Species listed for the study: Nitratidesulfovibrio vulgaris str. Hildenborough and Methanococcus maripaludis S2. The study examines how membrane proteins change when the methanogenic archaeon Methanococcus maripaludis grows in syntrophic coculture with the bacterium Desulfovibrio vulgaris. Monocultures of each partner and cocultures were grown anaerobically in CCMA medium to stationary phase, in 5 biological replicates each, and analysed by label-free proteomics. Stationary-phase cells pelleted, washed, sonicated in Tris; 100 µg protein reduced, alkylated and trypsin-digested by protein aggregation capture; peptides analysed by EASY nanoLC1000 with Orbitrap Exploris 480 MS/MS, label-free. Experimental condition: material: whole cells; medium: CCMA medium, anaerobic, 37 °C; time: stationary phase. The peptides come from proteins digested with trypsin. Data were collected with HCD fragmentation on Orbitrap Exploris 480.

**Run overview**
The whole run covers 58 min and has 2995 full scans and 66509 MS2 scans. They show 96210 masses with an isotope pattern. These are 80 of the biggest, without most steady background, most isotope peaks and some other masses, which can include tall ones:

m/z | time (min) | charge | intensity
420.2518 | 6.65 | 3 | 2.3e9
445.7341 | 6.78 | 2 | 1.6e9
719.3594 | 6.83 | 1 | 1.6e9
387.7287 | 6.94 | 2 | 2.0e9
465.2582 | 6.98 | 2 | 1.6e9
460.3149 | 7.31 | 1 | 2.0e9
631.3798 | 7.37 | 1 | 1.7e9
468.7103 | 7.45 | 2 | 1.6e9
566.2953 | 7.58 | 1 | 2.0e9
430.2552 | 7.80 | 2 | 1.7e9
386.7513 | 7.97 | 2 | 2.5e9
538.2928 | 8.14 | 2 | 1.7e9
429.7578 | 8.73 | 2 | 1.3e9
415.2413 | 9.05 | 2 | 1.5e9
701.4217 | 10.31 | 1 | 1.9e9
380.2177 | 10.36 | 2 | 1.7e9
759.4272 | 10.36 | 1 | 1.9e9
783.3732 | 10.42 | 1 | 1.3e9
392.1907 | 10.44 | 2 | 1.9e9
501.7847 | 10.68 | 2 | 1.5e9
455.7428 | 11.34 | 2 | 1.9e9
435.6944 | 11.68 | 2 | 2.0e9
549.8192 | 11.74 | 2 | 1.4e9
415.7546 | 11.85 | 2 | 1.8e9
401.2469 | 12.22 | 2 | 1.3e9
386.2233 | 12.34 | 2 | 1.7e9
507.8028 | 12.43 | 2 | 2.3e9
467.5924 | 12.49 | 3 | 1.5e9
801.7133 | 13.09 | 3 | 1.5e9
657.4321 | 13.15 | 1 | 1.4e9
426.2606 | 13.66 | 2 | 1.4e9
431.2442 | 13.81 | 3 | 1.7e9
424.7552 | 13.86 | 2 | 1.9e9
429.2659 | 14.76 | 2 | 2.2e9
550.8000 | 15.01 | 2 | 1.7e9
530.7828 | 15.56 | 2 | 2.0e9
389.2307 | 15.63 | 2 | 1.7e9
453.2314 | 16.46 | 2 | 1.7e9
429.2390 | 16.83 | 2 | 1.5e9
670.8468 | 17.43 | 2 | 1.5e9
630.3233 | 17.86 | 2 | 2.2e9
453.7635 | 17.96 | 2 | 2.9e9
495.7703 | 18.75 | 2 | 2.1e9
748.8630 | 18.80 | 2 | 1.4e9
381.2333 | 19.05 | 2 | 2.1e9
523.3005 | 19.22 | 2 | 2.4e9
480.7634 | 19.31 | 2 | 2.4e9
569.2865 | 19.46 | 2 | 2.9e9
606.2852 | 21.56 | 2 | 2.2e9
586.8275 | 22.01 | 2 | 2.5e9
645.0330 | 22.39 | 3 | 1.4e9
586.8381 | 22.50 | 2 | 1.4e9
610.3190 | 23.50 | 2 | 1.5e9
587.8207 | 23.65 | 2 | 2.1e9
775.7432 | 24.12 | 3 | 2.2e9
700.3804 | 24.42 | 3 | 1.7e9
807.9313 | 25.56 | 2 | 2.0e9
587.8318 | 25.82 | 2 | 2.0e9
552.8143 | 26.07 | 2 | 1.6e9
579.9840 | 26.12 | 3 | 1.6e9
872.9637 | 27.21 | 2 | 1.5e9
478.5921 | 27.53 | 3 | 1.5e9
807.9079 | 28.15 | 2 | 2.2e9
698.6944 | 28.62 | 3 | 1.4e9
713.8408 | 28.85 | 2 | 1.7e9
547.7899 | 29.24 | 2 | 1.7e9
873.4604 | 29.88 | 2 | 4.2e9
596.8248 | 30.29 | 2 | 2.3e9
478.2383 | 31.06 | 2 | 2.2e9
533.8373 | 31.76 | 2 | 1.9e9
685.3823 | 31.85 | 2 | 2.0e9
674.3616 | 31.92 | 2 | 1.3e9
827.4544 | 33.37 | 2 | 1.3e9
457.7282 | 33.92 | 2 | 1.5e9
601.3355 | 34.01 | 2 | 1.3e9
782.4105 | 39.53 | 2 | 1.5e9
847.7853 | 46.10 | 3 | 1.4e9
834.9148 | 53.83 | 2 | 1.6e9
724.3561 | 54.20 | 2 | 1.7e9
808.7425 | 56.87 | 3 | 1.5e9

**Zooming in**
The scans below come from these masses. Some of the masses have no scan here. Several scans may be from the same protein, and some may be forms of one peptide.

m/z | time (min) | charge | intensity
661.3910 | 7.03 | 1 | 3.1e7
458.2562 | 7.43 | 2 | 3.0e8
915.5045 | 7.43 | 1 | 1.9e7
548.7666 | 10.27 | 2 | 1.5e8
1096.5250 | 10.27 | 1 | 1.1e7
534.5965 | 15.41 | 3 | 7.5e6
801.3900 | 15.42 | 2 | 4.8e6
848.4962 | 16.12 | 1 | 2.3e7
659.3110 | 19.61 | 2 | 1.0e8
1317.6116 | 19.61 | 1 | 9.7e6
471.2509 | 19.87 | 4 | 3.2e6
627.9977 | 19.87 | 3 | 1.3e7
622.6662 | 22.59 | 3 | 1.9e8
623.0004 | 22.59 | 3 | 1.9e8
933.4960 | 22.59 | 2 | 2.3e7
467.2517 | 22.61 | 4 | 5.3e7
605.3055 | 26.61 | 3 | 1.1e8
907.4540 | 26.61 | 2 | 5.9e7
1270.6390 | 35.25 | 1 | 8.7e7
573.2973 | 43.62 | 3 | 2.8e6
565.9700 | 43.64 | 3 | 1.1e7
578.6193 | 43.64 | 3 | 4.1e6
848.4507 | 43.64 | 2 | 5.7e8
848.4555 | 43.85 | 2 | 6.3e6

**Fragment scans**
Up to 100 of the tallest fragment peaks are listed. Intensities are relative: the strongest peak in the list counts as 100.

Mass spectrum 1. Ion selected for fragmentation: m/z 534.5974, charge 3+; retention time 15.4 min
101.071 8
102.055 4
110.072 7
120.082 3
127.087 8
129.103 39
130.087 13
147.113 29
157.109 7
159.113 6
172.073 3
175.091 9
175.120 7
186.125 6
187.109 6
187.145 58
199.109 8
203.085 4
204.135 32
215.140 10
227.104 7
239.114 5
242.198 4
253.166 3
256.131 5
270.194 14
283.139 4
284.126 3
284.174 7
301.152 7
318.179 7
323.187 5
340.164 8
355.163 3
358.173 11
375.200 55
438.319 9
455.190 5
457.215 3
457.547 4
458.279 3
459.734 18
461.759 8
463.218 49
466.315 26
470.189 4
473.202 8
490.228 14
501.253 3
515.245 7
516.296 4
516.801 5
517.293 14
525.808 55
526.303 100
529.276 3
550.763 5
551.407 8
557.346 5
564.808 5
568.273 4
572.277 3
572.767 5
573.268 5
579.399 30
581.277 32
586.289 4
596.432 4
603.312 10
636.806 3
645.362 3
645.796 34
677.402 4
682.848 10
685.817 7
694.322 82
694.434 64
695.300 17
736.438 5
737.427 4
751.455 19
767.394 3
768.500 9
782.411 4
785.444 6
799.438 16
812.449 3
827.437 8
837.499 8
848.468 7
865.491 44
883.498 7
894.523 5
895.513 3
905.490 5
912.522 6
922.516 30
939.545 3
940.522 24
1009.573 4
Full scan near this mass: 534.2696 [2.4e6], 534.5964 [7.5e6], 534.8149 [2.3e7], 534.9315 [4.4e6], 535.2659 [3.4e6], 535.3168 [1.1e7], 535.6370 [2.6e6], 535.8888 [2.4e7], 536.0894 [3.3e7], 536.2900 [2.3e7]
Matches:
1. TLPEQDSGEWRQR (very strong, 99%)
Fragment assignments:
- 175.120: y1 +R
- 645.362: y4 +WRQ
- 323.187: y4++
- 459.734: y7++ +SGE
- 581.277: y9++ +QD
- 645.796: y10++ +E
- 694.322: y11++ +P
- 463.218: y11+++
- 215.140: b2 +TL
- 157.109: y1-H2O
- 572.277: y9-H2O++
- 572.767: y9-NH3++
- 685.817: y11-NH3++
- 187.145: a2
- 101.071: immonium Q
- 102.055: immonium E
- 573.268: y9-NH3++ M+1
Another precursor seems to contribute: RLPVLDGNGK (2+, m/z 534.81): y1 147.113, y2 204.135, b2 270.194, y3 318.179, y4 375.200, b4 466.315, y5 490.228, b5 579.399, y6 603.312, b6 694.434, b7 751.455, y8 799.438, b8 865.491, y9 912.522, b9 922.516

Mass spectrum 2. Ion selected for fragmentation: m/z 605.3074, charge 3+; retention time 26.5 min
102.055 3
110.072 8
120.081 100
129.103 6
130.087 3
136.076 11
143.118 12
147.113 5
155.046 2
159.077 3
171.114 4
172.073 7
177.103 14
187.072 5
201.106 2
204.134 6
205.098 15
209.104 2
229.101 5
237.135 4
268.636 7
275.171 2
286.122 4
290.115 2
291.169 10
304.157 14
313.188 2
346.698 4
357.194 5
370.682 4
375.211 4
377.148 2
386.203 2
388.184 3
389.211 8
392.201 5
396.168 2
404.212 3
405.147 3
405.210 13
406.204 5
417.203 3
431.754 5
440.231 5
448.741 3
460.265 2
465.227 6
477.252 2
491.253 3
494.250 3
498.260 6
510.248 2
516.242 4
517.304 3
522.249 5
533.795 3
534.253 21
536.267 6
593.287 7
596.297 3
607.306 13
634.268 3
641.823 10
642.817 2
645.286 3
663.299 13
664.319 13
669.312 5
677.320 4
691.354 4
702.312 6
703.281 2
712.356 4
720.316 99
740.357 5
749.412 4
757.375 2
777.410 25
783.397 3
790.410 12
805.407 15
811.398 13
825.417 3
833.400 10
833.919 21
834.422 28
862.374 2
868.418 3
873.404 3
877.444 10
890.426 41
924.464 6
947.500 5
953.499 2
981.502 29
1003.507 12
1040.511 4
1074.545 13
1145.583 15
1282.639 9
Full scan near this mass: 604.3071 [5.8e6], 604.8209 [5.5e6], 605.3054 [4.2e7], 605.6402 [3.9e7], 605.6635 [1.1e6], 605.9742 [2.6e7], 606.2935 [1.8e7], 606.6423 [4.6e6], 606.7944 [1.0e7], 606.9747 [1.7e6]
Matches:
1. FGPMVHAALGIGEENSGK (very strong, 99%)
Fragment assignments:
- 147.113: y1 +K
- 204.134: y2 +G
- 291.169: y3 +S
- 405.210: y4 +N
- 534.253: y5 +E
- 663.299: y6 +E
- 720.316: y7 +G
- 833.400: y8 +I
- 417.203: y8++
- 890.426: y9 +G
- 1003.507: y10 +L
- 1074.545: y11 +A
- 1145.583: y12 +A
- 1282.639: y13 +H
- 641.823: y13++
- 691.354: y14++ +V
- 805.407: y16++ +PM
- 833.919: y17++ +G
- 205.098: b2 +FG
- 669.312: b6
- 740.357: b7 +A
- 370.682: b7++
- 811.398: b8 +A
- 406.204: b8++
- 981.502: b10 +LG
- 491.253: b10++
- 129.103: y1-H2O
- 130.087: y1-NH3
- 388.184: y4-NH3
- 516.242: y5-H2O
- 645.286: y6-H2O
- 702.312: y7-H2O
- 873.404: y9-NH3
- 177.103: a2
- 783.397: a8
- 953.499: a10
- 143.118: int. LG-CO
- 159.077: int. GE-CO
- 171.114: int. LG
- 187.072: int. GE
- 201.106: int. PM-CO
- 209.104: int. HA
- 229.101: int. PM
- 237.135: int. VH
- 286.122: int. GPM
- 313.188: int. AALG
- 465.227: int. PMVH
- 536.267: int. PMVHA
- 607.306: int. PMVHAA
- 102.055: immonium E
- 110.072: immonium H
- 120.081: immonium F
- 834.422: y17++ M+1
Another precursor seems to contribute: GNYSSWLEQK (2+, m/z 606.29): b2 172.073, y2 275.171, y3 404.212, y6 790.410, y7 877.444, y8 1040.511

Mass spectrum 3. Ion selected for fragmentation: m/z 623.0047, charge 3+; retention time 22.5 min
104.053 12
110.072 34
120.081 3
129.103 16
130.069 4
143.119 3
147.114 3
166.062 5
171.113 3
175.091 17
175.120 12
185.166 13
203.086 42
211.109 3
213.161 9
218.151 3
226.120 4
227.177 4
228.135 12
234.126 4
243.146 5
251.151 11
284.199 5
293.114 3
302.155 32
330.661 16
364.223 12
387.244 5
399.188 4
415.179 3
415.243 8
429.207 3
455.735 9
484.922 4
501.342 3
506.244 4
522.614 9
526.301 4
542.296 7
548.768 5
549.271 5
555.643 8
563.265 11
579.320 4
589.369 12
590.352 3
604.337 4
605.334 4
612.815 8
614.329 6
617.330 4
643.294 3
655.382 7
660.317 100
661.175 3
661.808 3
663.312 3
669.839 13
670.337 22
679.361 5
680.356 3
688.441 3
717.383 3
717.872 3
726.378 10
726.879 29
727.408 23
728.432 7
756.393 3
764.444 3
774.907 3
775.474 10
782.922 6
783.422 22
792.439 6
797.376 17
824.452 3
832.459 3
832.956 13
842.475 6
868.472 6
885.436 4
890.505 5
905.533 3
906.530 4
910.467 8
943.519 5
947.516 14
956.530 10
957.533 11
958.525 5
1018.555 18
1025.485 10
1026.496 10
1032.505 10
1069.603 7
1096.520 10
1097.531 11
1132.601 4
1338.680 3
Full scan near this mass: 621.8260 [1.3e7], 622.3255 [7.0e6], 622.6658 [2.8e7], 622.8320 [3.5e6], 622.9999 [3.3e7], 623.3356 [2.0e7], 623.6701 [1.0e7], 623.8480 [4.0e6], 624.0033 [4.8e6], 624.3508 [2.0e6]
Matches:
1. MAVLLNKADIHPGMAER picked at isotope +1 (very strong, 99%)
Fragment assignments:
- 175.120: y1 +R
- 506.244: y4 +MAE
- 563.265: y5 +G
- 660.317: y6 +P
- 330.661: y6++
- 797.376: y7 +H
- 399.188: y7++
- 910.467: y8 +I
- 455.735: y8++
- 1025.485: y9 +D
- 1096.520: y10 +A
- 548.768: y10++
- 612.815: y11++ +K
- 1338.680: y12 +N
- 669.839: y12++
- 726.378: y13++ +L
- 782.922: y14++ +L
- 832.459: y15++ +V
- 203.086: b2 +MA
- 302.155: b3 +V
- 415.243: b4 +L
- 956.530: b9
- 1069.603: b10 +I
- 643.294: y6-NH3
- 717.383: y13-H2O++
- 717.872: y13-NH3++
- 526.301: b10-H2O++
- 175.091: a2
- 387.244: a4
- 143.119: int. AV-CO
- 171.113: int. AV
- 185.166: int. VL-CO
- 213.161: int. VL
- 227.177: int. LL
- 228.135: int. LN
- 243.146: int. NK
- 251.151: int. IH
- 284.199: int. AVL
- 104.053: immonium M
- 110.072: immonium H
- 549.271: y10++ M+1
- 670.337: y12++ M+1
- 726.879: y13++ M+1
- 783.422: y14++ M+1
- 832.956: y15++ M+1
- 957.533: b9 M+1
- 1026.496: y9 M+1
- 1097.531: y10 M+1

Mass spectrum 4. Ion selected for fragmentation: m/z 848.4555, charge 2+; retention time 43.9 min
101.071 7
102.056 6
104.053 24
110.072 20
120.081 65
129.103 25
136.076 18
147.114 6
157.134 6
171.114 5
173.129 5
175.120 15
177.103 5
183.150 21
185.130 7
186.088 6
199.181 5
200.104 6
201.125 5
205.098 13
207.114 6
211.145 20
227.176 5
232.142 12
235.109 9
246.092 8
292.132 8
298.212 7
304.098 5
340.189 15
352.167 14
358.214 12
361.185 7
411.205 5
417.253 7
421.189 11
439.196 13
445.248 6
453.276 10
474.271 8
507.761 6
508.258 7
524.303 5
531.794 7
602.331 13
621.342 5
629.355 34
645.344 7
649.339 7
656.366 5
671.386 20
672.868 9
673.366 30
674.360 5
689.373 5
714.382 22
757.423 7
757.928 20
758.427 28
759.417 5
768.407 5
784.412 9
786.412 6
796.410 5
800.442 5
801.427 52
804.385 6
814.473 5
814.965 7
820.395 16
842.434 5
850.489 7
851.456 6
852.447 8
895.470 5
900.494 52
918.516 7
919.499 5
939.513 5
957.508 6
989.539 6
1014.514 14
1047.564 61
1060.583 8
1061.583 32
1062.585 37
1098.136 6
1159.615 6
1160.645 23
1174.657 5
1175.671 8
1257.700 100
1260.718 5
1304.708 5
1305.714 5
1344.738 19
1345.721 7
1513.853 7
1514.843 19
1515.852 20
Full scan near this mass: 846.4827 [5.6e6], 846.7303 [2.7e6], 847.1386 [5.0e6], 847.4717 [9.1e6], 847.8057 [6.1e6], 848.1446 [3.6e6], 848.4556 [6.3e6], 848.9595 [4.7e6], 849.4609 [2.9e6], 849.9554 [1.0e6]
Matches:
1. FGFSPLFVQAQLEGR (very strong, 99%)
Fragment assignments:
- 175.120: y1 +R
- 232.142: y2 +G
- 361.185: y3 +E
- 474.271: y4 +L
- 602.331: y5 +Q
- 673.366: y6 +A
- 801.427: y7 +Q
- 900.494: y8 +V
- 1047.564: y9 +F
- 1160.645: y10 +L
- 1257.700: y11 +P
- 629.355: y11++
- 1344.738: y12 +S
- 672.868: y12++
- 205.098: b2 +FG
- 352.167: b3 +F
- 439.196: b4 +S
- 649.339: b6 +PL
- 796.410: b7 +F
- 895.470: b8 +V
- 421.189: b4-H2O
- 177.103: a2
- 411.205: a4
- 621.342: a6
- 768.407: a7
- 183.150: int. PL-CO
- 200.104: int. QA
- 207.114: int. FS-CO
- 211.145: int. PL
- 235.109: int. FS
- 292.132: int. GFS
- 358.214: int. PLF
- 445.248: int. FSPL
- 101.071: immonium Q
- 102.056: immonium E
- 120.081: immonium F
Another precursor seems to contribute: GGMAGGGQLLALPIELPLHPAELER (3+, m/z 847.14): b3 246.092, y6 714.382, y9 1061.583, y10 1174.657, y13 1513.853

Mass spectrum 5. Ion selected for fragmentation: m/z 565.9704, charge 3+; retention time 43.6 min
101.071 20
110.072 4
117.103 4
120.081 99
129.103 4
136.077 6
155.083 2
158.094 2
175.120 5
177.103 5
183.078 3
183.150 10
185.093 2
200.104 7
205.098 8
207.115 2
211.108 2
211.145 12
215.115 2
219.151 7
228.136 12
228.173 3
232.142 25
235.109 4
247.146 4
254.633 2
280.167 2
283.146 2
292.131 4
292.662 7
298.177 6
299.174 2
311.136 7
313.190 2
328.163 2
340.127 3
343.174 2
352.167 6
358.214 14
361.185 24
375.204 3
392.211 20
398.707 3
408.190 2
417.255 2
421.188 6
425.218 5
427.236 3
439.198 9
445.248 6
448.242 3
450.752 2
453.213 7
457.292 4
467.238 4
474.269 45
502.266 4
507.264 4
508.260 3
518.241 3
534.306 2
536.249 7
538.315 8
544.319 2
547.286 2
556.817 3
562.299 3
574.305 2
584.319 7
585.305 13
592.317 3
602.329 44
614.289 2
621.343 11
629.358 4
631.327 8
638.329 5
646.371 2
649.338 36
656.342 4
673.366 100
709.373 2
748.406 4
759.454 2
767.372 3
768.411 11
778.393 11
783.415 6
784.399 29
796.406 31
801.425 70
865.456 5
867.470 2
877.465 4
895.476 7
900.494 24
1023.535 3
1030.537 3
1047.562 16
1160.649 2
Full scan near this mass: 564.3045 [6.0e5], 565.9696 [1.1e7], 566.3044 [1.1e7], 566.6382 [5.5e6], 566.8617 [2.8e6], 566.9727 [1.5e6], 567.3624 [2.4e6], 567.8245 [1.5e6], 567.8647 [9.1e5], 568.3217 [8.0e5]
The same neutral mass as scan 4, in a different charge state and at about the same time. The peaks in common include scan 4's y4, y5, y6, y7, y8, y9, y10 and y11++.
Matches:
1. FGFSPLFVQAQLEGR (very strong, 99%)
Fragment assignments:
- 175.120: y1 +R
- 232.142: y2 +G
- 361.185: y3 +E
- 474.269: y4 +L
- 602.329: y5 +Q
- 673.366: y6 +A
- 801.425: y7 +Q
- 900.494: y8 +V
- 450.752: y8++
- 1047.562: y9 +F
- 1160.649: y10 +L
- 629.358: y11++ +P
- 205.098: b2 +FG
- 352.167: b3 +F
- 439.198: b4 +S
- 536.249: b5 +P
- 649.338: b6 +L
- 796.406: b7 +F
- 895.476: b8 +V
- 1023.535: b9 +Q
- 158.094: y1-NH3
- 215.115: y2-NH3
- 343.174: y3-H2O
- 584.319: y5-H2O
- 585.305: y5-NH3
- 292.662: y5-H2O++
- 656.342: y6-NH3
- 783.415: y7-H2O
- 784.399: y7-NH3
- 392.211: y7-H2O++
- 1030.537: y9-NH3
- 421.188: b4-H2O
- 518.241: b5-H2O
- 631.327: b6-H2O
- 778.393: b7-H2O
- 877.465: b8-H2O
- 177.103: a2
- 508.260: a5
- 621.343: a6
- 768.411: a7
- 183.150: int. PL-CO
- 185.093: int. SP
- 200.104: int. QA
- 207.115: int. FS-CO
- 211.145: int. PL
- 219.151: int. FV-CO
- 228.136: int. VQ
- 235.109: int. FS
- 247.146: int. FV
- 280.167: int. SPL-H2O
- 292.131: int. GFS
- 298.177: int. SPL
- 299.174: int. VQA
- 313.190: int. AQL
- 328.163: int. QAQ
- 358.214: int. PLF
- 375.204: int. FVQ
- 445.248: int. FSPL
- 101.071: immonium Q
- 120.081: immonium F

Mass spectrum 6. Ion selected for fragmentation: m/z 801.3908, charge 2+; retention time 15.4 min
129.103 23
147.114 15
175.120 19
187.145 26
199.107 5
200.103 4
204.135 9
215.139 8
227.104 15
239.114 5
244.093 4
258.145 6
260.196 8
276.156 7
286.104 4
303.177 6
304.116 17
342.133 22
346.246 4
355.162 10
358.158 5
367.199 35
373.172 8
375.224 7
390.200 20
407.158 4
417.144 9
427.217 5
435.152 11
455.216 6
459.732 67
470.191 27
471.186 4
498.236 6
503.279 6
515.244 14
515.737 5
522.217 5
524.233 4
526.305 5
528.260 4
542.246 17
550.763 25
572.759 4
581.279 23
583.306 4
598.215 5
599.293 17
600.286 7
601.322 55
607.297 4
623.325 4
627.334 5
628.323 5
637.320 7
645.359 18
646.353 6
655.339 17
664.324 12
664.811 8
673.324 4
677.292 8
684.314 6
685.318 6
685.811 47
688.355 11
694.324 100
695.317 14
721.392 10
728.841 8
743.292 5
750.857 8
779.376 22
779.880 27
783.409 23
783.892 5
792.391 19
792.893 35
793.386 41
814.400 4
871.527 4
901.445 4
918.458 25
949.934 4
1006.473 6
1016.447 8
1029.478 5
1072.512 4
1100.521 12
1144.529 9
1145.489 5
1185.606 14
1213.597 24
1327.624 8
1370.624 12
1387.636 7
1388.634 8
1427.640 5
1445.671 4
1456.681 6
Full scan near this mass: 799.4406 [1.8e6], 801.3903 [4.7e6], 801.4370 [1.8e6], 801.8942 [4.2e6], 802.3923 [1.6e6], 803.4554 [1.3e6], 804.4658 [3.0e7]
Same neutral mass as scan 1, in a different charge state and at about the same time. Shared peaks include scan 1's b2, y1, y4, y7++, y9++ and y11++.
Matches:
1. TLPEQDSGEWRQR (very strong, 99%)
Fragment assignments:
- 175.120: y1 +R
- 303.177: y2 +Q
- 645.359: y4 +WR
- 918.458: y7 +SGE
- 459.732: y7++
- 581.279: y9++ +QD
- 1387.636: y11 +PE
- 694.324: y11++
- 750.857: y12++ +L
- 215.139: b2 +TL
- 684.314: b6
- 1427.640: b12
- 628.323: y4-NH3
- 814.400: y6-NH3
- 901.445: y7-NH3
- 1016.447: y8-NH3
- 1144.529: y9-NH3
- 572.759: y9-NH3++
- 1370.624: y11-NH3
- 685.318: y11-H2O++
- 685.811: y11-NH3++
- 187.145: a2
- 792.391: parent-H2O++
- 355.162: int. PEQ
- 470.191: int. PEQD
- 600.286: int. EWRQ
- 792.893: parent-H2O++ M+1
- 1388.634: y11 M+1

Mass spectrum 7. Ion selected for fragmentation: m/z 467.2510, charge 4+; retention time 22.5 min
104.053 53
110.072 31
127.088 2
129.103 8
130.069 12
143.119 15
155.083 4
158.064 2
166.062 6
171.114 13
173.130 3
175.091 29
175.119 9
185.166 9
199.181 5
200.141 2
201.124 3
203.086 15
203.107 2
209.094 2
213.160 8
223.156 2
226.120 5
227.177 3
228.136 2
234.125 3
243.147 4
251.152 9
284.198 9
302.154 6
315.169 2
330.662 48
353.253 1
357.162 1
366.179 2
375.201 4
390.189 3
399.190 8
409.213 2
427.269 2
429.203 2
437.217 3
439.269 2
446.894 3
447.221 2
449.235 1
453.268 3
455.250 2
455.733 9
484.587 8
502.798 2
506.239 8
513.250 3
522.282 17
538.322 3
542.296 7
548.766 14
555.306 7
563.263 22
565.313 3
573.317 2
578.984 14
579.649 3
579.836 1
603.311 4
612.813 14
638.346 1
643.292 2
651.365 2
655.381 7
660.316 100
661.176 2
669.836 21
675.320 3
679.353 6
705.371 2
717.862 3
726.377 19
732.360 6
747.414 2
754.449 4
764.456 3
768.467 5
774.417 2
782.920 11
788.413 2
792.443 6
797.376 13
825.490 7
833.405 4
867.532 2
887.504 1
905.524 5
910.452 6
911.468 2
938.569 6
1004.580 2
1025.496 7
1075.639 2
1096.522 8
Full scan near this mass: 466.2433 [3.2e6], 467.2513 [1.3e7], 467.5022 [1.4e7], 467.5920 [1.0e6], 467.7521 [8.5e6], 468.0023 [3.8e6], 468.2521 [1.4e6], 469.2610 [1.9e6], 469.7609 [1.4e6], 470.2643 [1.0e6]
Matches:
1. MAVLLNKADIHPGMAER (very strong, 99%)
Fragment assignments:
- 175.119: y1 +R
- 375.201: y3 +AE
- 506.239: y4 +M
- 563.263: y5 +G
- 660.316: y6 +P
- 330.662: y6++
- 797.376: y7 +H
- 399.190: y7++
- 910.452: y8 +I
- 455.733: y8++
- 1025.496: y9 +D
- 513.250: y9++
- 1096.522: y10 +A
- 548.766: y10++
- 366.179: y10+++
- 612.813: y11++ +K
- 669.836: y12++ +N
- 446.894: y12+++
- 726.377: y13++ +L
- 484.587: y13+++
- 782.920: y14++ +L
- 522.282: y14+++
- 555.306: y15+++ +V
- 578.984: y16+++ +A
- 203.086: b2 +MA
- 302.154: b3 +V
- 643.292: y6-NH3
- 390.189: y7-H2O++
- 447.221: y8-NH3++
- 717.862: y13-NH3++
- 175.091: a2
- 127.088: int. PG-CO
- 143.119: int. AV-CO
- 155.083: int. PG
- 171.114: int. AV
- 185.166: int. VL-CO
- 199.181: int. LL-CO
- 200.141: int. KA
- 213.160: int. VL
- 223.156: int. IH-CO
- 227.177: int. LL
- 228.136: int. LN
- 243.147: int. NK
- 251.152: int. IH
- 284.198: int. AVL
- 315.169: int. KAD
- 357.162: int. PGMA
- 427.269: int. LNKA
- 437.217: int. ADIH
- 104.053: immonium M
- 110.072: immonium H

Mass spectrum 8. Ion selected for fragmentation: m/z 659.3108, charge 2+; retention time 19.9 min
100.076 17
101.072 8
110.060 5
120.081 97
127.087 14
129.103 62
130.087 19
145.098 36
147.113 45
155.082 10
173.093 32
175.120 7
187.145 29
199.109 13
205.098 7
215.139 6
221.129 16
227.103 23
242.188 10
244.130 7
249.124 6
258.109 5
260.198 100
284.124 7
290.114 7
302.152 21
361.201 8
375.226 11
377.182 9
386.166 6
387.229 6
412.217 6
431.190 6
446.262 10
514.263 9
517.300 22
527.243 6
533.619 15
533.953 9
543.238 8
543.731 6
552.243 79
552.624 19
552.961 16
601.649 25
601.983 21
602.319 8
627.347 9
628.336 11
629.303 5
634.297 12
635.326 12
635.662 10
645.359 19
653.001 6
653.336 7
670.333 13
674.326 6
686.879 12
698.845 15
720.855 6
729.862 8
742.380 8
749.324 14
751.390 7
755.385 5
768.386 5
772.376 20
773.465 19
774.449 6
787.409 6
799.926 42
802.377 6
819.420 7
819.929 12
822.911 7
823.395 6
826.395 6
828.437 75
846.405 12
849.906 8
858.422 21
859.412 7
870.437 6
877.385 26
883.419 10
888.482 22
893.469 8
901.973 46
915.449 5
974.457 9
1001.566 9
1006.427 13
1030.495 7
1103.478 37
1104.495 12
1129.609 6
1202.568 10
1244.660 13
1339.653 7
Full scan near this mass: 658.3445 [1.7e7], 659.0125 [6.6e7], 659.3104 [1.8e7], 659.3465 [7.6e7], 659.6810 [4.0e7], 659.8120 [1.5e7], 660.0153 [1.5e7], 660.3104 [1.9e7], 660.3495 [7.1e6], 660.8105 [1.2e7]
Compared with scan 6, this peptide measures about 284.16 Da lighter. The peaks in common include scan 6's b2 and y1. Moved by the same mass, divided by the ion's charge: scan 6's y4 to 361.201 (y2 here), y7 to 634.297 (y5 here), y11 to 1103.478 (y9 here), y11++ to 552.243 (y9++ here).
Matches:
1. TLPEQDSGEWR (very strong, 99%)
Fragment assignments:
- 175.120: y1 +R
- 361.201: y2 +W
- 634.297: y5 +SGE
- 749.324: y6 +D
- 877.385: y7 +Q
- 1006.427: y8 +E
- 1103.478: y9 +P
- 552.243: y9++
- 215.139: b2 +TL
- 543.238: y9-H2O++
- 543.731: y9-NH3++
- 187.145: a2
- 101.072: immonium Q
Another precursor seems to contribute: ATFGPEKDQLDKQAADLK (3+, m/z 659.01): y1 147.113, b2 173.093, y2 260.198, y3 375.226, b4 377.182, y4 446.262, y5 517.300, y6 645.359, b8 846.405, y8 888.482, b9 974.457, y9 1001.566, b11 1202.568, y11 1244.660

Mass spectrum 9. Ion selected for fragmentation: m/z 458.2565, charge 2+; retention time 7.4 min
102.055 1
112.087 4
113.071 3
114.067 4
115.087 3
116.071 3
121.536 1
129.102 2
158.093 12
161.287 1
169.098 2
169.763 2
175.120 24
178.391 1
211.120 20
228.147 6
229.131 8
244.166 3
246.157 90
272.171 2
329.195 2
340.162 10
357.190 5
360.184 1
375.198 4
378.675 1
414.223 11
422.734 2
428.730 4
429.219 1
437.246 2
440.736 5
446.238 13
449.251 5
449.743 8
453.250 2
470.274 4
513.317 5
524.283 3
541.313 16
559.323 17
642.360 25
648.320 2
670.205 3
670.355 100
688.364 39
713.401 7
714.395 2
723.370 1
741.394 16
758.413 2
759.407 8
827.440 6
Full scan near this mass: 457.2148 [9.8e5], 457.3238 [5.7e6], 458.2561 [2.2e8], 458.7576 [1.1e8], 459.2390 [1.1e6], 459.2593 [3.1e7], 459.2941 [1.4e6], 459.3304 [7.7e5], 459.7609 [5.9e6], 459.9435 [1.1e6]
Matches:
1. ARELAEAR (very strong, 99%)
Fragment assignments:
- 175.120: y1 +R
- 246.157: y2 +A
- 375.198: y3 +E
- 446.238: y4 +A
- 559.323: y5 +L
- 688.364: y6 +E
- 422.734: y7++ +R
- 228.147: b2 +AR
- 357.190: b3 +E
- 470.274: b4 +L
- 541.313: b5 +A
- 670.355: b6 +E
- 741.394: b7 +A
- 158.093: y1-NH3
- 229.131: y2-NH3
- 827.440: y7-NH3
- 414.223: y7-NH3++
- 211.120: b2-NH3
- 340.162: b3-NH3
- 453.250: b4-NH3
- 524.283: b5-NH3
- 329.195: a3
- 513.317: a5
- 642.360: a6
- 713.401: a7
- 449.251: parent-H2O++
- 449.743: parent-NH3++
- 102.055: immonium E
- 112.087: immonium R-NH3

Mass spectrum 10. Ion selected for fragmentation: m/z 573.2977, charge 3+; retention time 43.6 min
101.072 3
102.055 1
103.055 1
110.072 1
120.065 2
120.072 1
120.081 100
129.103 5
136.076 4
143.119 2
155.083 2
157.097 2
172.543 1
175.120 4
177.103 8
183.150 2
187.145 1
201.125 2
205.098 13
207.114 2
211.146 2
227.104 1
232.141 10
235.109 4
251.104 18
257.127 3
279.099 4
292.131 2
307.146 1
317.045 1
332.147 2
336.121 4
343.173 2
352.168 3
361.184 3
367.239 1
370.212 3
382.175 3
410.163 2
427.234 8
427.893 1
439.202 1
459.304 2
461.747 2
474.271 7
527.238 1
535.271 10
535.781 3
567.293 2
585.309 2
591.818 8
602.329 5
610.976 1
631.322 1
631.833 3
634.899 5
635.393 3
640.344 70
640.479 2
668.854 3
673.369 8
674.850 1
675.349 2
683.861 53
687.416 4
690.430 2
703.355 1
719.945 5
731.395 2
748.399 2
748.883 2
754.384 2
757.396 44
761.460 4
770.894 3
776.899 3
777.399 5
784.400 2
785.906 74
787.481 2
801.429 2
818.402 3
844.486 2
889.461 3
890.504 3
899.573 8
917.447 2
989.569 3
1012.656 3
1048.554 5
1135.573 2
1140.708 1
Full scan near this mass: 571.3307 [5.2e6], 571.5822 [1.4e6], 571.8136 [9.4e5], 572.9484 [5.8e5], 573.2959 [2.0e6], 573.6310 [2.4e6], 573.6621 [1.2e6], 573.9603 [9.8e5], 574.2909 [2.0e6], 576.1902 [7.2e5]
Matches: no reliable match

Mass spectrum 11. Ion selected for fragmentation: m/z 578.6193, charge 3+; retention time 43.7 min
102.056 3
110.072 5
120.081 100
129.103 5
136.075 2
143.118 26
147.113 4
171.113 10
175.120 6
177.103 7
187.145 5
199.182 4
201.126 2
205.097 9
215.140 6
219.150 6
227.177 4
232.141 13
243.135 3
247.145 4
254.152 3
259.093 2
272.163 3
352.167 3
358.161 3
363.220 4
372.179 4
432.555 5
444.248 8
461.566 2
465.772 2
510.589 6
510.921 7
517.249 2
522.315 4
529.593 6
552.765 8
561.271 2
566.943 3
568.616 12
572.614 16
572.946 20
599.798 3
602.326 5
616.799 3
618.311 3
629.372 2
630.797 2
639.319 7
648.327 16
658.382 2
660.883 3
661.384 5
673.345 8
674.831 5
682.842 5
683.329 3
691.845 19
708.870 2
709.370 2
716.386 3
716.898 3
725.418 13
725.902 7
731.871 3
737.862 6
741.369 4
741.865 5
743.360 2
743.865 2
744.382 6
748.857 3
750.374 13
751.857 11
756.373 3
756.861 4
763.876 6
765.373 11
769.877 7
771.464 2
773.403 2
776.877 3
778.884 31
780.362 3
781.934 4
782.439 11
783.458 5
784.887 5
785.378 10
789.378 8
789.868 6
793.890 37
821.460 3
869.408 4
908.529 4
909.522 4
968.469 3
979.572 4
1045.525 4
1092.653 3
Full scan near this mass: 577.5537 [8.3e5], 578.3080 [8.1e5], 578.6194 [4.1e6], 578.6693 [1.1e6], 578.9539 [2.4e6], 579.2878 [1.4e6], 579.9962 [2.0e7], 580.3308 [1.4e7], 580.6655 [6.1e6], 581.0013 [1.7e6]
Against scan 4, the neutral mass is about 37.94 Da heavier. Recurring here: scan 4's b2, b3, y1 and y2. Shifted by that mass, divided by the ion's charge: scan 4's y11++ to 648.327, y12++ to 691.845.
Matches:
1. FGFSPLFVQAQLEGR + a calcium ion in place of two protons (+37.947 Da) (site open) (strong, 90%)
Fragment assignments:
- 175.120: y1 +R
- 232.141: y2 +G
- 599.798: y10++
- 648.327: y11++ +P
- 691.845: y12++ +S
- 461.566: y12+++
- 765.373: y13++ +F
- 510.589: y13+++
- 793.890: y14++ +G
- 529.593: y14+++
- 205.097: b2 +FG
- 352.167: b3 +F
- 639.319: y11-H2O++
- 682.842: y12-H2O++
- 683.329: y12-NH3++
- 756.373: y13-H2O++
- 756.861: y13-NH3++
- 784.887: y14-H2O++
- 785.378: y14-NH3++
- 177.103: a2
- 572.614: parent-H2O+++
- 572.946: parent-NH3+++
- 219.150: int. FV-CO
- 247.145: int. FV
- 120.081: immonium F
- 510.921: y13+++ M+1

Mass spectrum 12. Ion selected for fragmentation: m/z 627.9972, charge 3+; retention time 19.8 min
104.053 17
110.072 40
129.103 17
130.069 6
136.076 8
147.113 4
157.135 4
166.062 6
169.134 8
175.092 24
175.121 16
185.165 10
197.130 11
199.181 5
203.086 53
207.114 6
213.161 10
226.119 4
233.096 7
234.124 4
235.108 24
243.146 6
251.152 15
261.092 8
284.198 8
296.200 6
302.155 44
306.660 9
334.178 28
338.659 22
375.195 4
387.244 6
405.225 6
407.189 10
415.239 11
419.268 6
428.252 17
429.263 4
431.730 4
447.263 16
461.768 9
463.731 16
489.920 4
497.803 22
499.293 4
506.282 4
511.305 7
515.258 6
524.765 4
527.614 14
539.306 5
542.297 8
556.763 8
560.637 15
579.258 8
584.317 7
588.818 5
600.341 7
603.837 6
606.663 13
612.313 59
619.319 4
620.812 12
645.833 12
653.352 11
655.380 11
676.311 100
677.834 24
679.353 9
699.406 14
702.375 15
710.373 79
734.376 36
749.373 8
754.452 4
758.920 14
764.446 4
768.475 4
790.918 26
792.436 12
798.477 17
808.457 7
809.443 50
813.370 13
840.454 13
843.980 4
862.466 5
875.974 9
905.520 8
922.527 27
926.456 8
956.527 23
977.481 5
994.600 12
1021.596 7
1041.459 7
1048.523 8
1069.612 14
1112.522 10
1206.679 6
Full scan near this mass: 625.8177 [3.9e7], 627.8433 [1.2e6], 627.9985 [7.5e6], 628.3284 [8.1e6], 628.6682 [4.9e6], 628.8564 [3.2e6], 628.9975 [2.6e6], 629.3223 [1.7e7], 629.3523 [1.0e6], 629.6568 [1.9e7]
Relative to scan 7, the neutral mass is about 15.99 Da heavier. Shared peaks include scan 7's b2, b3 and y1. Shifted by that mass, divided by the ion's charge: scan 7's y5 to 579.258, y6 to 676.311, y6++ to 338.659, y7 to 813.370, y7++ to 407.189.
Matches:
1. MAVLLNKADIHPGM[Oxidation]AER (very strong, 99%)
Fragment assignments:
- 175.121: y1 +R
- 579.258: y5
- 676.311: y6 +P
- 338.659: y6++
- 813.370: y7 +H
- 407.189: y7++
- 926.456: y8 +I
- 463.731: y8++
- 1112.522: y10 +AD
- 556.763: y10++
- 620.812: y11++ +K
- 677.834: y12++ +N
- 734.376: y13++ +L
- 790.918: y14++ +L
- 527.614: y14+++
- 840.454: y15++ +V
- 560.637: y15+++
- 875.974: y16++ +A
- 584.317: y16+++
- 203.086: b2 +MA
- 302.155: b3 +V
- 415.239: b4 +L
- 956.527: b9
- 1069.612: b10 +I
- 1206.679: b11 +H
- 603.837: b11++
- 515.258: y5-CH4SO
- 612.313: y6-CH4SO
- 306.660: y6-CH4SO++
- 749.373: y7-CH4SO
- 431.730: y8-CH4SO++
- 977.481: y9-CH4SO
- 1048.523: y10-CH4SO
- 524.765: y10-CH4SO++
- 645.833: y12-CH4SO++
- 702.375: y13-CH4SO++
- 758.920: y14-CH4SO++
- 808.457: y15-CH4SO++
- 175.092: a2
- 387.244: a4
- 606.663: parent-CH4SO+++
- 185.165: int. VL-CO
- 213.161: int. VL
- 243.146: int. NK
- 251.152: int. IH
- 284.198: int. AVL
- 405.225: int. IHPG
- 104.053: immonium M
- 110.072: immonium H
Another precursor seems to contribute: MEPVVVTAPPSK (2+, m/z 627.85): y1 147.113, b2 261.092, y4 428.252, y5 499.293, y6 600.341, y7 699.406, y8 798.477, y10 994.600

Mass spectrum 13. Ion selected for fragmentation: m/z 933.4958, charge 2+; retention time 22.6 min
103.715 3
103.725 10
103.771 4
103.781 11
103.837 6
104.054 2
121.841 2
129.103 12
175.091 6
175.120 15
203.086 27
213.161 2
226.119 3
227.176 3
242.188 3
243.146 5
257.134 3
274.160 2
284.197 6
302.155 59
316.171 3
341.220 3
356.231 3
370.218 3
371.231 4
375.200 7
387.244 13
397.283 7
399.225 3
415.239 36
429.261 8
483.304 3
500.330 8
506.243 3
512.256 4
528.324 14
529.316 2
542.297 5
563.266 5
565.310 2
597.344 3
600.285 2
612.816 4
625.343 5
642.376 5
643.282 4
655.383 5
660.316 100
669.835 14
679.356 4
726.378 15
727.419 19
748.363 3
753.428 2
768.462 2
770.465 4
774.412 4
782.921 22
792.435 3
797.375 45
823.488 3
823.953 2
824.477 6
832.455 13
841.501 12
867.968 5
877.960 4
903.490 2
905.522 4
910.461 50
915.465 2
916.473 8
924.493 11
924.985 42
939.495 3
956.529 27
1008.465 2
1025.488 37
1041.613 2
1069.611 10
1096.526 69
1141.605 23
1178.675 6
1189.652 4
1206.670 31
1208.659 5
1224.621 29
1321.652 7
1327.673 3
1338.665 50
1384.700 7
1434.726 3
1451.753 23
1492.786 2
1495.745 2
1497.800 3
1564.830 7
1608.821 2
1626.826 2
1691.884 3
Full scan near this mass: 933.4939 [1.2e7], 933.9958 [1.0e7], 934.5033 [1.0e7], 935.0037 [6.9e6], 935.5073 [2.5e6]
The same neutral mass as scan 7, in a different charge state and at about the same time. The peaks in common include that scan's y7, y8, y9, y10, y11++, y12++, y13++ and y14++.
Matches:
1. MAVLLNKADIHPGMAER (very strong, 99%)
Fragment assignments:
- 175.120: y1 +R
- 375.200: y3 +AE
- 506.243: y4 +M
- 563.266: y5 +G
- 660.316: y6 +P
- 797.375: y7 +H
- 910.461: y8 +I
- 1025.488: y9 +D
- 1096.526: y10 +A
- 1224.621: y11 +K
- 612.816: y11++
- 1338.665: y12 +N
- 669.835: y12++
- 1451.753: y13 +L
- 726.378: y13++
- 1564.830: y14 +L
- 782.921: y14++
- 832.455: y15++ +V
- 867.968: y16++ +A
- 203.086: b2 +MA
- 302.155: b3 +V
- 415.239: b4 +L
- 528.324: b5 +L
- 770.465: b7 +NK
- 841.501: b8 +A
- 956.529: b9 +D
- 1069.611: b10 +I
- 1206.670: b11 +H
- 1008.465: y9-NH3
- 1434.726: y13-NH3
- 774.412: y14-NH3++
- 625.343: b6-NH3
- 823.488: b8-H2O
- 824.477: b8-NH3
- 939.495: b9-NH3
- 1189.652: b11-NH3
- 175.091: a2
- 274.160: a3
- 387.244: a4
- 500.330: a5
- 1041.613: a10
- 1178.675: a11
- 924.493: parent-H2O++
- 924.985: parent-NH3++
- 213.161: int. VL
- 227.176: int. LL
- 243.146: int. NK
- 284.197: int. AVL
- 341.220: int. LLN
- 356.231: int. LNK
- 397.283: int. AVLL
- 104.054: immonium M

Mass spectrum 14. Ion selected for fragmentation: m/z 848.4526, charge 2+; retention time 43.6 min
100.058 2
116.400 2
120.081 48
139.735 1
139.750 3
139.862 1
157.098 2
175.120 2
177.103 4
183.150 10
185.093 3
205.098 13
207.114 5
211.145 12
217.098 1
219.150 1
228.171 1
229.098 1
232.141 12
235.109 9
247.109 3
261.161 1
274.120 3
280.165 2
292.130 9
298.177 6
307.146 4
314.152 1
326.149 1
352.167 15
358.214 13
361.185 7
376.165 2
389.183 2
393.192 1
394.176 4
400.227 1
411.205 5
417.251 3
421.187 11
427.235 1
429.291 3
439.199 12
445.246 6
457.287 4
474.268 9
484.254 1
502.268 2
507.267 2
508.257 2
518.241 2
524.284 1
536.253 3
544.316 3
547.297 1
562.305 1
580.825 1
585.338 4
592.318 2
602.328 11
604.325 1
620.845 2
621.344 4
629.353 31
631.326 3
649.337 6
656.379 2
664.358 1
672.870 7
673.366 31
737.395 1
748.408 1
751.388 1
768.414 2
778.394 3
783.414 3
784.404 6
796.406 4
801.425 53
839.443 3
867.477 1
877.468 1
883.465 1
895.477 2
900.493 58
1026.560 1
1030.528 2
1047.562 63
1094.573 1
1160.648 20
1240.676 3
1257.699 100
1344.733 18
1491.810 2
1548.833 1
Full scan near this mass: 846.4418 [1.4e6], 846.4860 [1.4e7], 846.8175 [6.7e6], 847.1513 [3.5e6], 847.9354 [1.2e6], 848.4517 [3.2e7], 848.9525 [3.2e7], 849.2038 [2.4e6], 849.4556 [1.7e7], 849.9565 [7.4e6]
Same neutral mass as scan 5, in a different charge state and at about the same time. The peaks in common include that scan's y4, y5, y6, y7, y8, y9, y10 and y11++.
Matches:
1. FGFSPLFVQAQLEGR (very strong, 99%)
Fragment assignments:
- 175.120: y1 +R
- 232.141: y2 +G
- 361.185: y3 +E
- 474.268: y4 +L
- 602.328: y5 +Q
- 673.366: y6 +A
- 801.425: y7 +Q
- 900.493: y8 +V
- 1047.562: y9 +F
- 524.284: y9++
- 1160.648: y10 +L
- 580.825: y10++
- 1257.699: y11 +P
- 629.353: y11++
- 1344.733: y12 +S
- 672.870: y12++
- 1491.810: y13 +F
- 1548.833: y14 +G
- 205.098: b2 +FG
- 352.167: b3 +F
- 439.199: b4 +S
- 536.253: b5 +P
- 649.337: b6 +L
- 796.406: b7 +F
- 895.477: b8 +V
- 1094.573: b10 +QA
- 783.414: y7-H2O
- 784.404: y7-NH3
- 883.465: y8-NH3
- 1030.528: y9-NH3
- 1240.676: y11-NH3
- 620.845: y11-NH3++
- 664.358: y12-NH3++
- 737.395: y13-H2O++
- 421.187: b4-H2O
- 518.241: b5-H2O
- 631.326: b6-H2O
- 778.394: b7-H2O
- 877.468: b8-H2O
- 177.103: a2
- 411.205: a4
- 508.257: a5
- 621.344: a6
- 768.414: a7
- 867.477: a8
- 839.443: parent-H2O++
- 157.098: int. SP-CO
- 183.150: int. PL-CO
- 185.093: int. SP
- 207.114: int. FS-CO
- 211.145: int. PL
- 217.098: int. FS-H2O
- 235.109: int. FS
- 261.161: int. LF
- 274.120: int. GFS-H2O
- 280.165: int. SPL-H2O
- 292.130: int. GFS
- 298.177: int. SPL
- 358.214: int. PLF
- 389.183: int. GFSP
- 427.235: int. VQAQ
- 445.246: int. FSPL
- 585.338: int. PLFVQ
- 656.379: int. PLFVQA
- 120.081: immonium F

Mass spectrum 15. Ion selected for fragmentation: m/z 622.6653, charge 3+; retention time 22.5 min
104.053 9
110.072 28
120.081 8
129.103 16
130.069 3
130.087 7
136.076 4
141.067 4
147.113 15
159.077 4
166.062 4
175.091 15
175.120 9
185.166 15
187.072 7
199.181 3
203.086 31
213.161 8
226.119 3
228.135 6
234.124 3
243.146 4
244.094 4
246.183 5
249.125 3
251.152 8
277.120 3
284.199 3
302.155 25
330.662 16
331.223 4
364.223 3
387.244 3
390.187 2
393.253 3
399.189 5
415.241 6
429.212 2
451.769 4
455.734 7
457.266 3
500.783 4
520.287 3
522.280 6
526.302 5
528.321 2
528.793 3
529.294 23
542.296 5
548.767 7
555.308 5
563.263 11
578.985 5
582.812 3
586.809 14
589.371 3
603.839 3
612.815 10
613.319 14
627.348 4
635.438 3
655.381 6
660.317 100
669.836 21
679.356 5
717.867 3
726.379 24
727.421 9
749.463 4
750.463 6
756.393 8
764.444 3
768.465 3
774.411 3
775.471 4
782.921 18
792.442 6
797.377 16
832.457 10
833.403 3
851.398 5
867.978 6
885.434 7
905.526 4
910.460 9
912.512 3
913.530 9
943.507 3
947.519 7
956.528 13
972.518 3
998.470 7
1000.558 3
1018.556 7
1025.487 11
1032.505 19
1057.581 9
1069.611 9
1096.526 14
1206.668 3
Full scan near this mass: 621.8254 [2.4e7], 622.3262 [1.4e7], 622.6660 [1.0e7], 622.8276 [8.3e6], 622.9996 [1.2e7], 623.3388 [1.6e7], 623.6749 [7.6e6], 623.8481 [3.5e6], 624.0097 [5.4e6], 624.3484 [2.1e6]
The same neutral mass as scan 7, in a different charge state and at about the same time. Recurring here: that scan's y10++, y11++, y12++, y13++, y14++, y14+++, y15+++ and y16+++.
Matches:
1. MAVLLNKADIHPGMAER (very strong, 99%)
Fragment assignments:
- 175.120: y1 +R
- 563.263: y5
- 660.317: y6 +P
- 330.662: y6++
- 797.377: y7 +H
- 399.189: y7++
- 910.460: y8 +I
- 455.734: y8++
- 1025.487: y9 +D
- 1096.526: y10 +A
- 548.767: y10++
- 612.815: y11++ +K
- 669.836: y12++ +N
- 726.379: y13++ +L
- 782.921: y14++ +L
- 522.280: y14+++
- 832.457: y15++ +V
- 555.308: y15+++
- 867.978: y16++ +A
- 578.985: y16+++
- 203.086: b2 +MA
- 302.155: b3 +V
- 415.241: b4 +L
- 528.321: b5 +L
- 956.528: b9
- 1069.611: b10 +I
- 1206.668: b11 +H
- 603.839: b11++
- 390.187: y7-H2O++
- 717.867: y13-NH3++
- 774.411: y14-NH3++
- 526.302: b10-H2O++
- 175.091: a2
- 387.244: a4
- 159.077: int. AD-CO
- 185.166: int. VL-CO
- 187.072: int. AD
- 213.161: int. VL
- 243.146: int. NK
- 251.152: int. IH
- 284.199: int. AVL
- 429.212: int. NKAD
- 104.053: immonium M
- 110.072: immonium H
- 613.319: y11++ M+1
Another precursor seems to contribute: LNAGDSVTLTVR (2+, m/z 623.35): b2 228.135, y5 589.371, y7 775.471, y9 947.519, y10 1018.556

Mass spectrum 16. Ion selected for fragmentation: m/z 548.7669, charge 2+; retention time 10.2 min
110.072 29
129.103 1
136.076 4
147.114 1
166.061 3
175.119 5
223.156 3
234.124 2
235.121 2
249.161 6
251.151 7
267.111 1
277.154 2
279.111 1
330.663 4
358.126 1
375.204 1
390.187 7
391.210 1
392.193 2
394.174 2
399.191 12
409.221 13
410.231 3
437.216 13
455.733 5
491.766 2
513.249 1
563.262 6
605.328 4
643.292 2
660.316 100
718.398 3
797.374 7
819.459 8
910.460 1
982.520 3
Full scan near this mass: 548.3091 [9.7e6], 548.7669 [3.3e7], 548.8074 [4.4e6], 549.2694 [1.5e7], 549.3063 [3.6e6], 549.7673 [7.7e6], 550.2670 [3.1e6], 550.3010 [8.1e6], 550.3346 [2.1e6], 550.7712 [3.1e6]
Against scan 15, the neutral mass is about 769.45 Da lighter. Shared peaks include scan 15's y1, y5, y6, y6++, y7, y7++, y8 and y8++. Moved by the same mass: scan 15's b11 to 437.216 (b4 here).
Matches:
1. ADIHPGMAER (very strong, 99%)
Fragment assignments:
- 175.119: y1 +R
- 375.204: y3 +AE
- 563.262: y5 +GM
- 660.316: y6 +P
- 330.663: y6++
- 797.374: y7 +H
- 399.191: y7++
- 910.460: y8 +I
- 455.733: y8++
- 513.249: y9++ +D
- 437.216: b4
- 643.292: y6-NH3
- 390.187: y7-H2O++
- 409.221: a4
- 223.156: int. IH-CO
- 235.121: int. HP
- 251.151: int. IH
- 110.072: immonium H

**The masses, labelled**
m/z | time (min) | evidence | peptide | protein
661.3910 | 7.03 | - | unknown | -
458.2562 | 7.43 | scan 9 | ARELAEAR | Iron-sulfur cluster-binding/ATPase domain protein (Q72A94)
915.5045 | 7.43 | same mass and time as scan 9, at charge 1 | ARELAEAR | Iron-sulfur cluster-binding/ATPase domain protein (Q72A94)
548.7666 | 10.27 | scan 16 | ADIHPGMAER | Iron-sulfur cluster-binding/ATPase domain protein (Q72A94)
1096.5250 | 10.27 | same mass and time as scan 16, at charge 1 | ADIHPGMAER | Iron-sulfur cluster-binding/ATPase domain protein (Q72A94)
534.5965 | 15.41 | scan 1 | TLPEQDSGEWRQR | Iron-sulfur cluster-binding/ATPase domain protein (Q72A94)
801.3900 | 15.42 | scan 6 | TLPEQDSGEWRQR | Iron-sulfur cluster-binding/ATPase domain protein (Q72A94)
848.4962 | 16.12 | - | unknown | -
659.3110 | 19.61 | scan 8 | TLPEQDSGEWR | Iron-sulfur cluster-binding/ATPase domain protein (Q72A94)
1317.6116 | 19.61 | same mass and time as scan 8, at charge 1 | TLPEQDSGEWR | Iron-sulfur cluster-binding/ATPase domain protein (Q72A94)
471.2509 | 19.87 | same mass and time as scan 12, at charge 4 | MAVLLNKADIHPGM[Oxidation]AER | Iron-sulfur cluster-binding/ATPase domain protein (Q72A94)
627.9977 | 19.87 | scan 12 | MAVLLNKADIHPGM[Oxidation]AER | Iron-sulfur cluster-binding/ATPase domain protein (Q72A94)
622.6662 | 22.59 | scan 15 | MAVLLNKADIHPGMAER | Iron-sulfur cluster-binding/ATPase domain protein (Q72A94)
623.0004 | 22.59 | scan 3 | MAVLLNKADIHPGMAER picked at isotope +1 | Iron-sulfur cluster-binding/ATPase domain protein (Q72A94)
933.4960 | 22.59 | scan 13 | MAVLLNKADIHPGMAER | Iron-sulfur cluster-binding/ATPase domain protein (Q72A94)
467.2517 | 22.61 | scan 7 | MAVLLNKADIHPGMAER | Iron-sulfur cluster-binding/ATPase domain protein (Q72A94)
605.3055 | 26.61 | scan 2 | FGPMVHAALGIGEENSGK | Iron-sulfur cluster-binding/ATPase domain protein (Q72A94)
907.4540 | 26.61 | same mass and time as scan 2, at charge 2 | FGPMVHAALGIGEENSGK | Iron-sulfur cluster-binding/ATPase domain protein (Q72A94)
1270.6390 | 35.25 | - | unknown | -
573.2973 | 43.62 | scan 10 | unknown | -
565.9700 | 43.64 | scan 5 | FGFSPLFVQAQLEGR | Iron-sulfur cluster-binding/ATPase domain protein (Q72A94)
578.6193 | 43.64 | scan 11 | FGFSPLFVQAQLEGR plus a calcium ion in place of two protons (+37.947 Da), site not determined | Iron-sulfur cluster-binding/ATPase domain protein (Q72A94)
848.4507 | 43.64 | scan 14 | FGFSPLFVQAQLEGR | Iron-sulfur cluster-binding/ATPase domain protein (Q72A94)
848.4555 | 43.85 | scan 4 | FGFSPLFVQAQLEGR | Iron-sulfur cluster-binding/ATPase domain protein (Q72A94)

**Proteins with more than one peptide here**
- Scans 1, 2, 3, 4, 5, 6, 7, 8, 9, 11, 12, 13, 14, 15 and 16: 7 peptides of Iron-sulfur cluster-binding/ATPase domain protein (DVU_2103, Q72A94, Nitratidesulfovibrio vulgaris). These scans cover residues 128-145, 154-161, 216-232 and 248-275 of its 287 residues.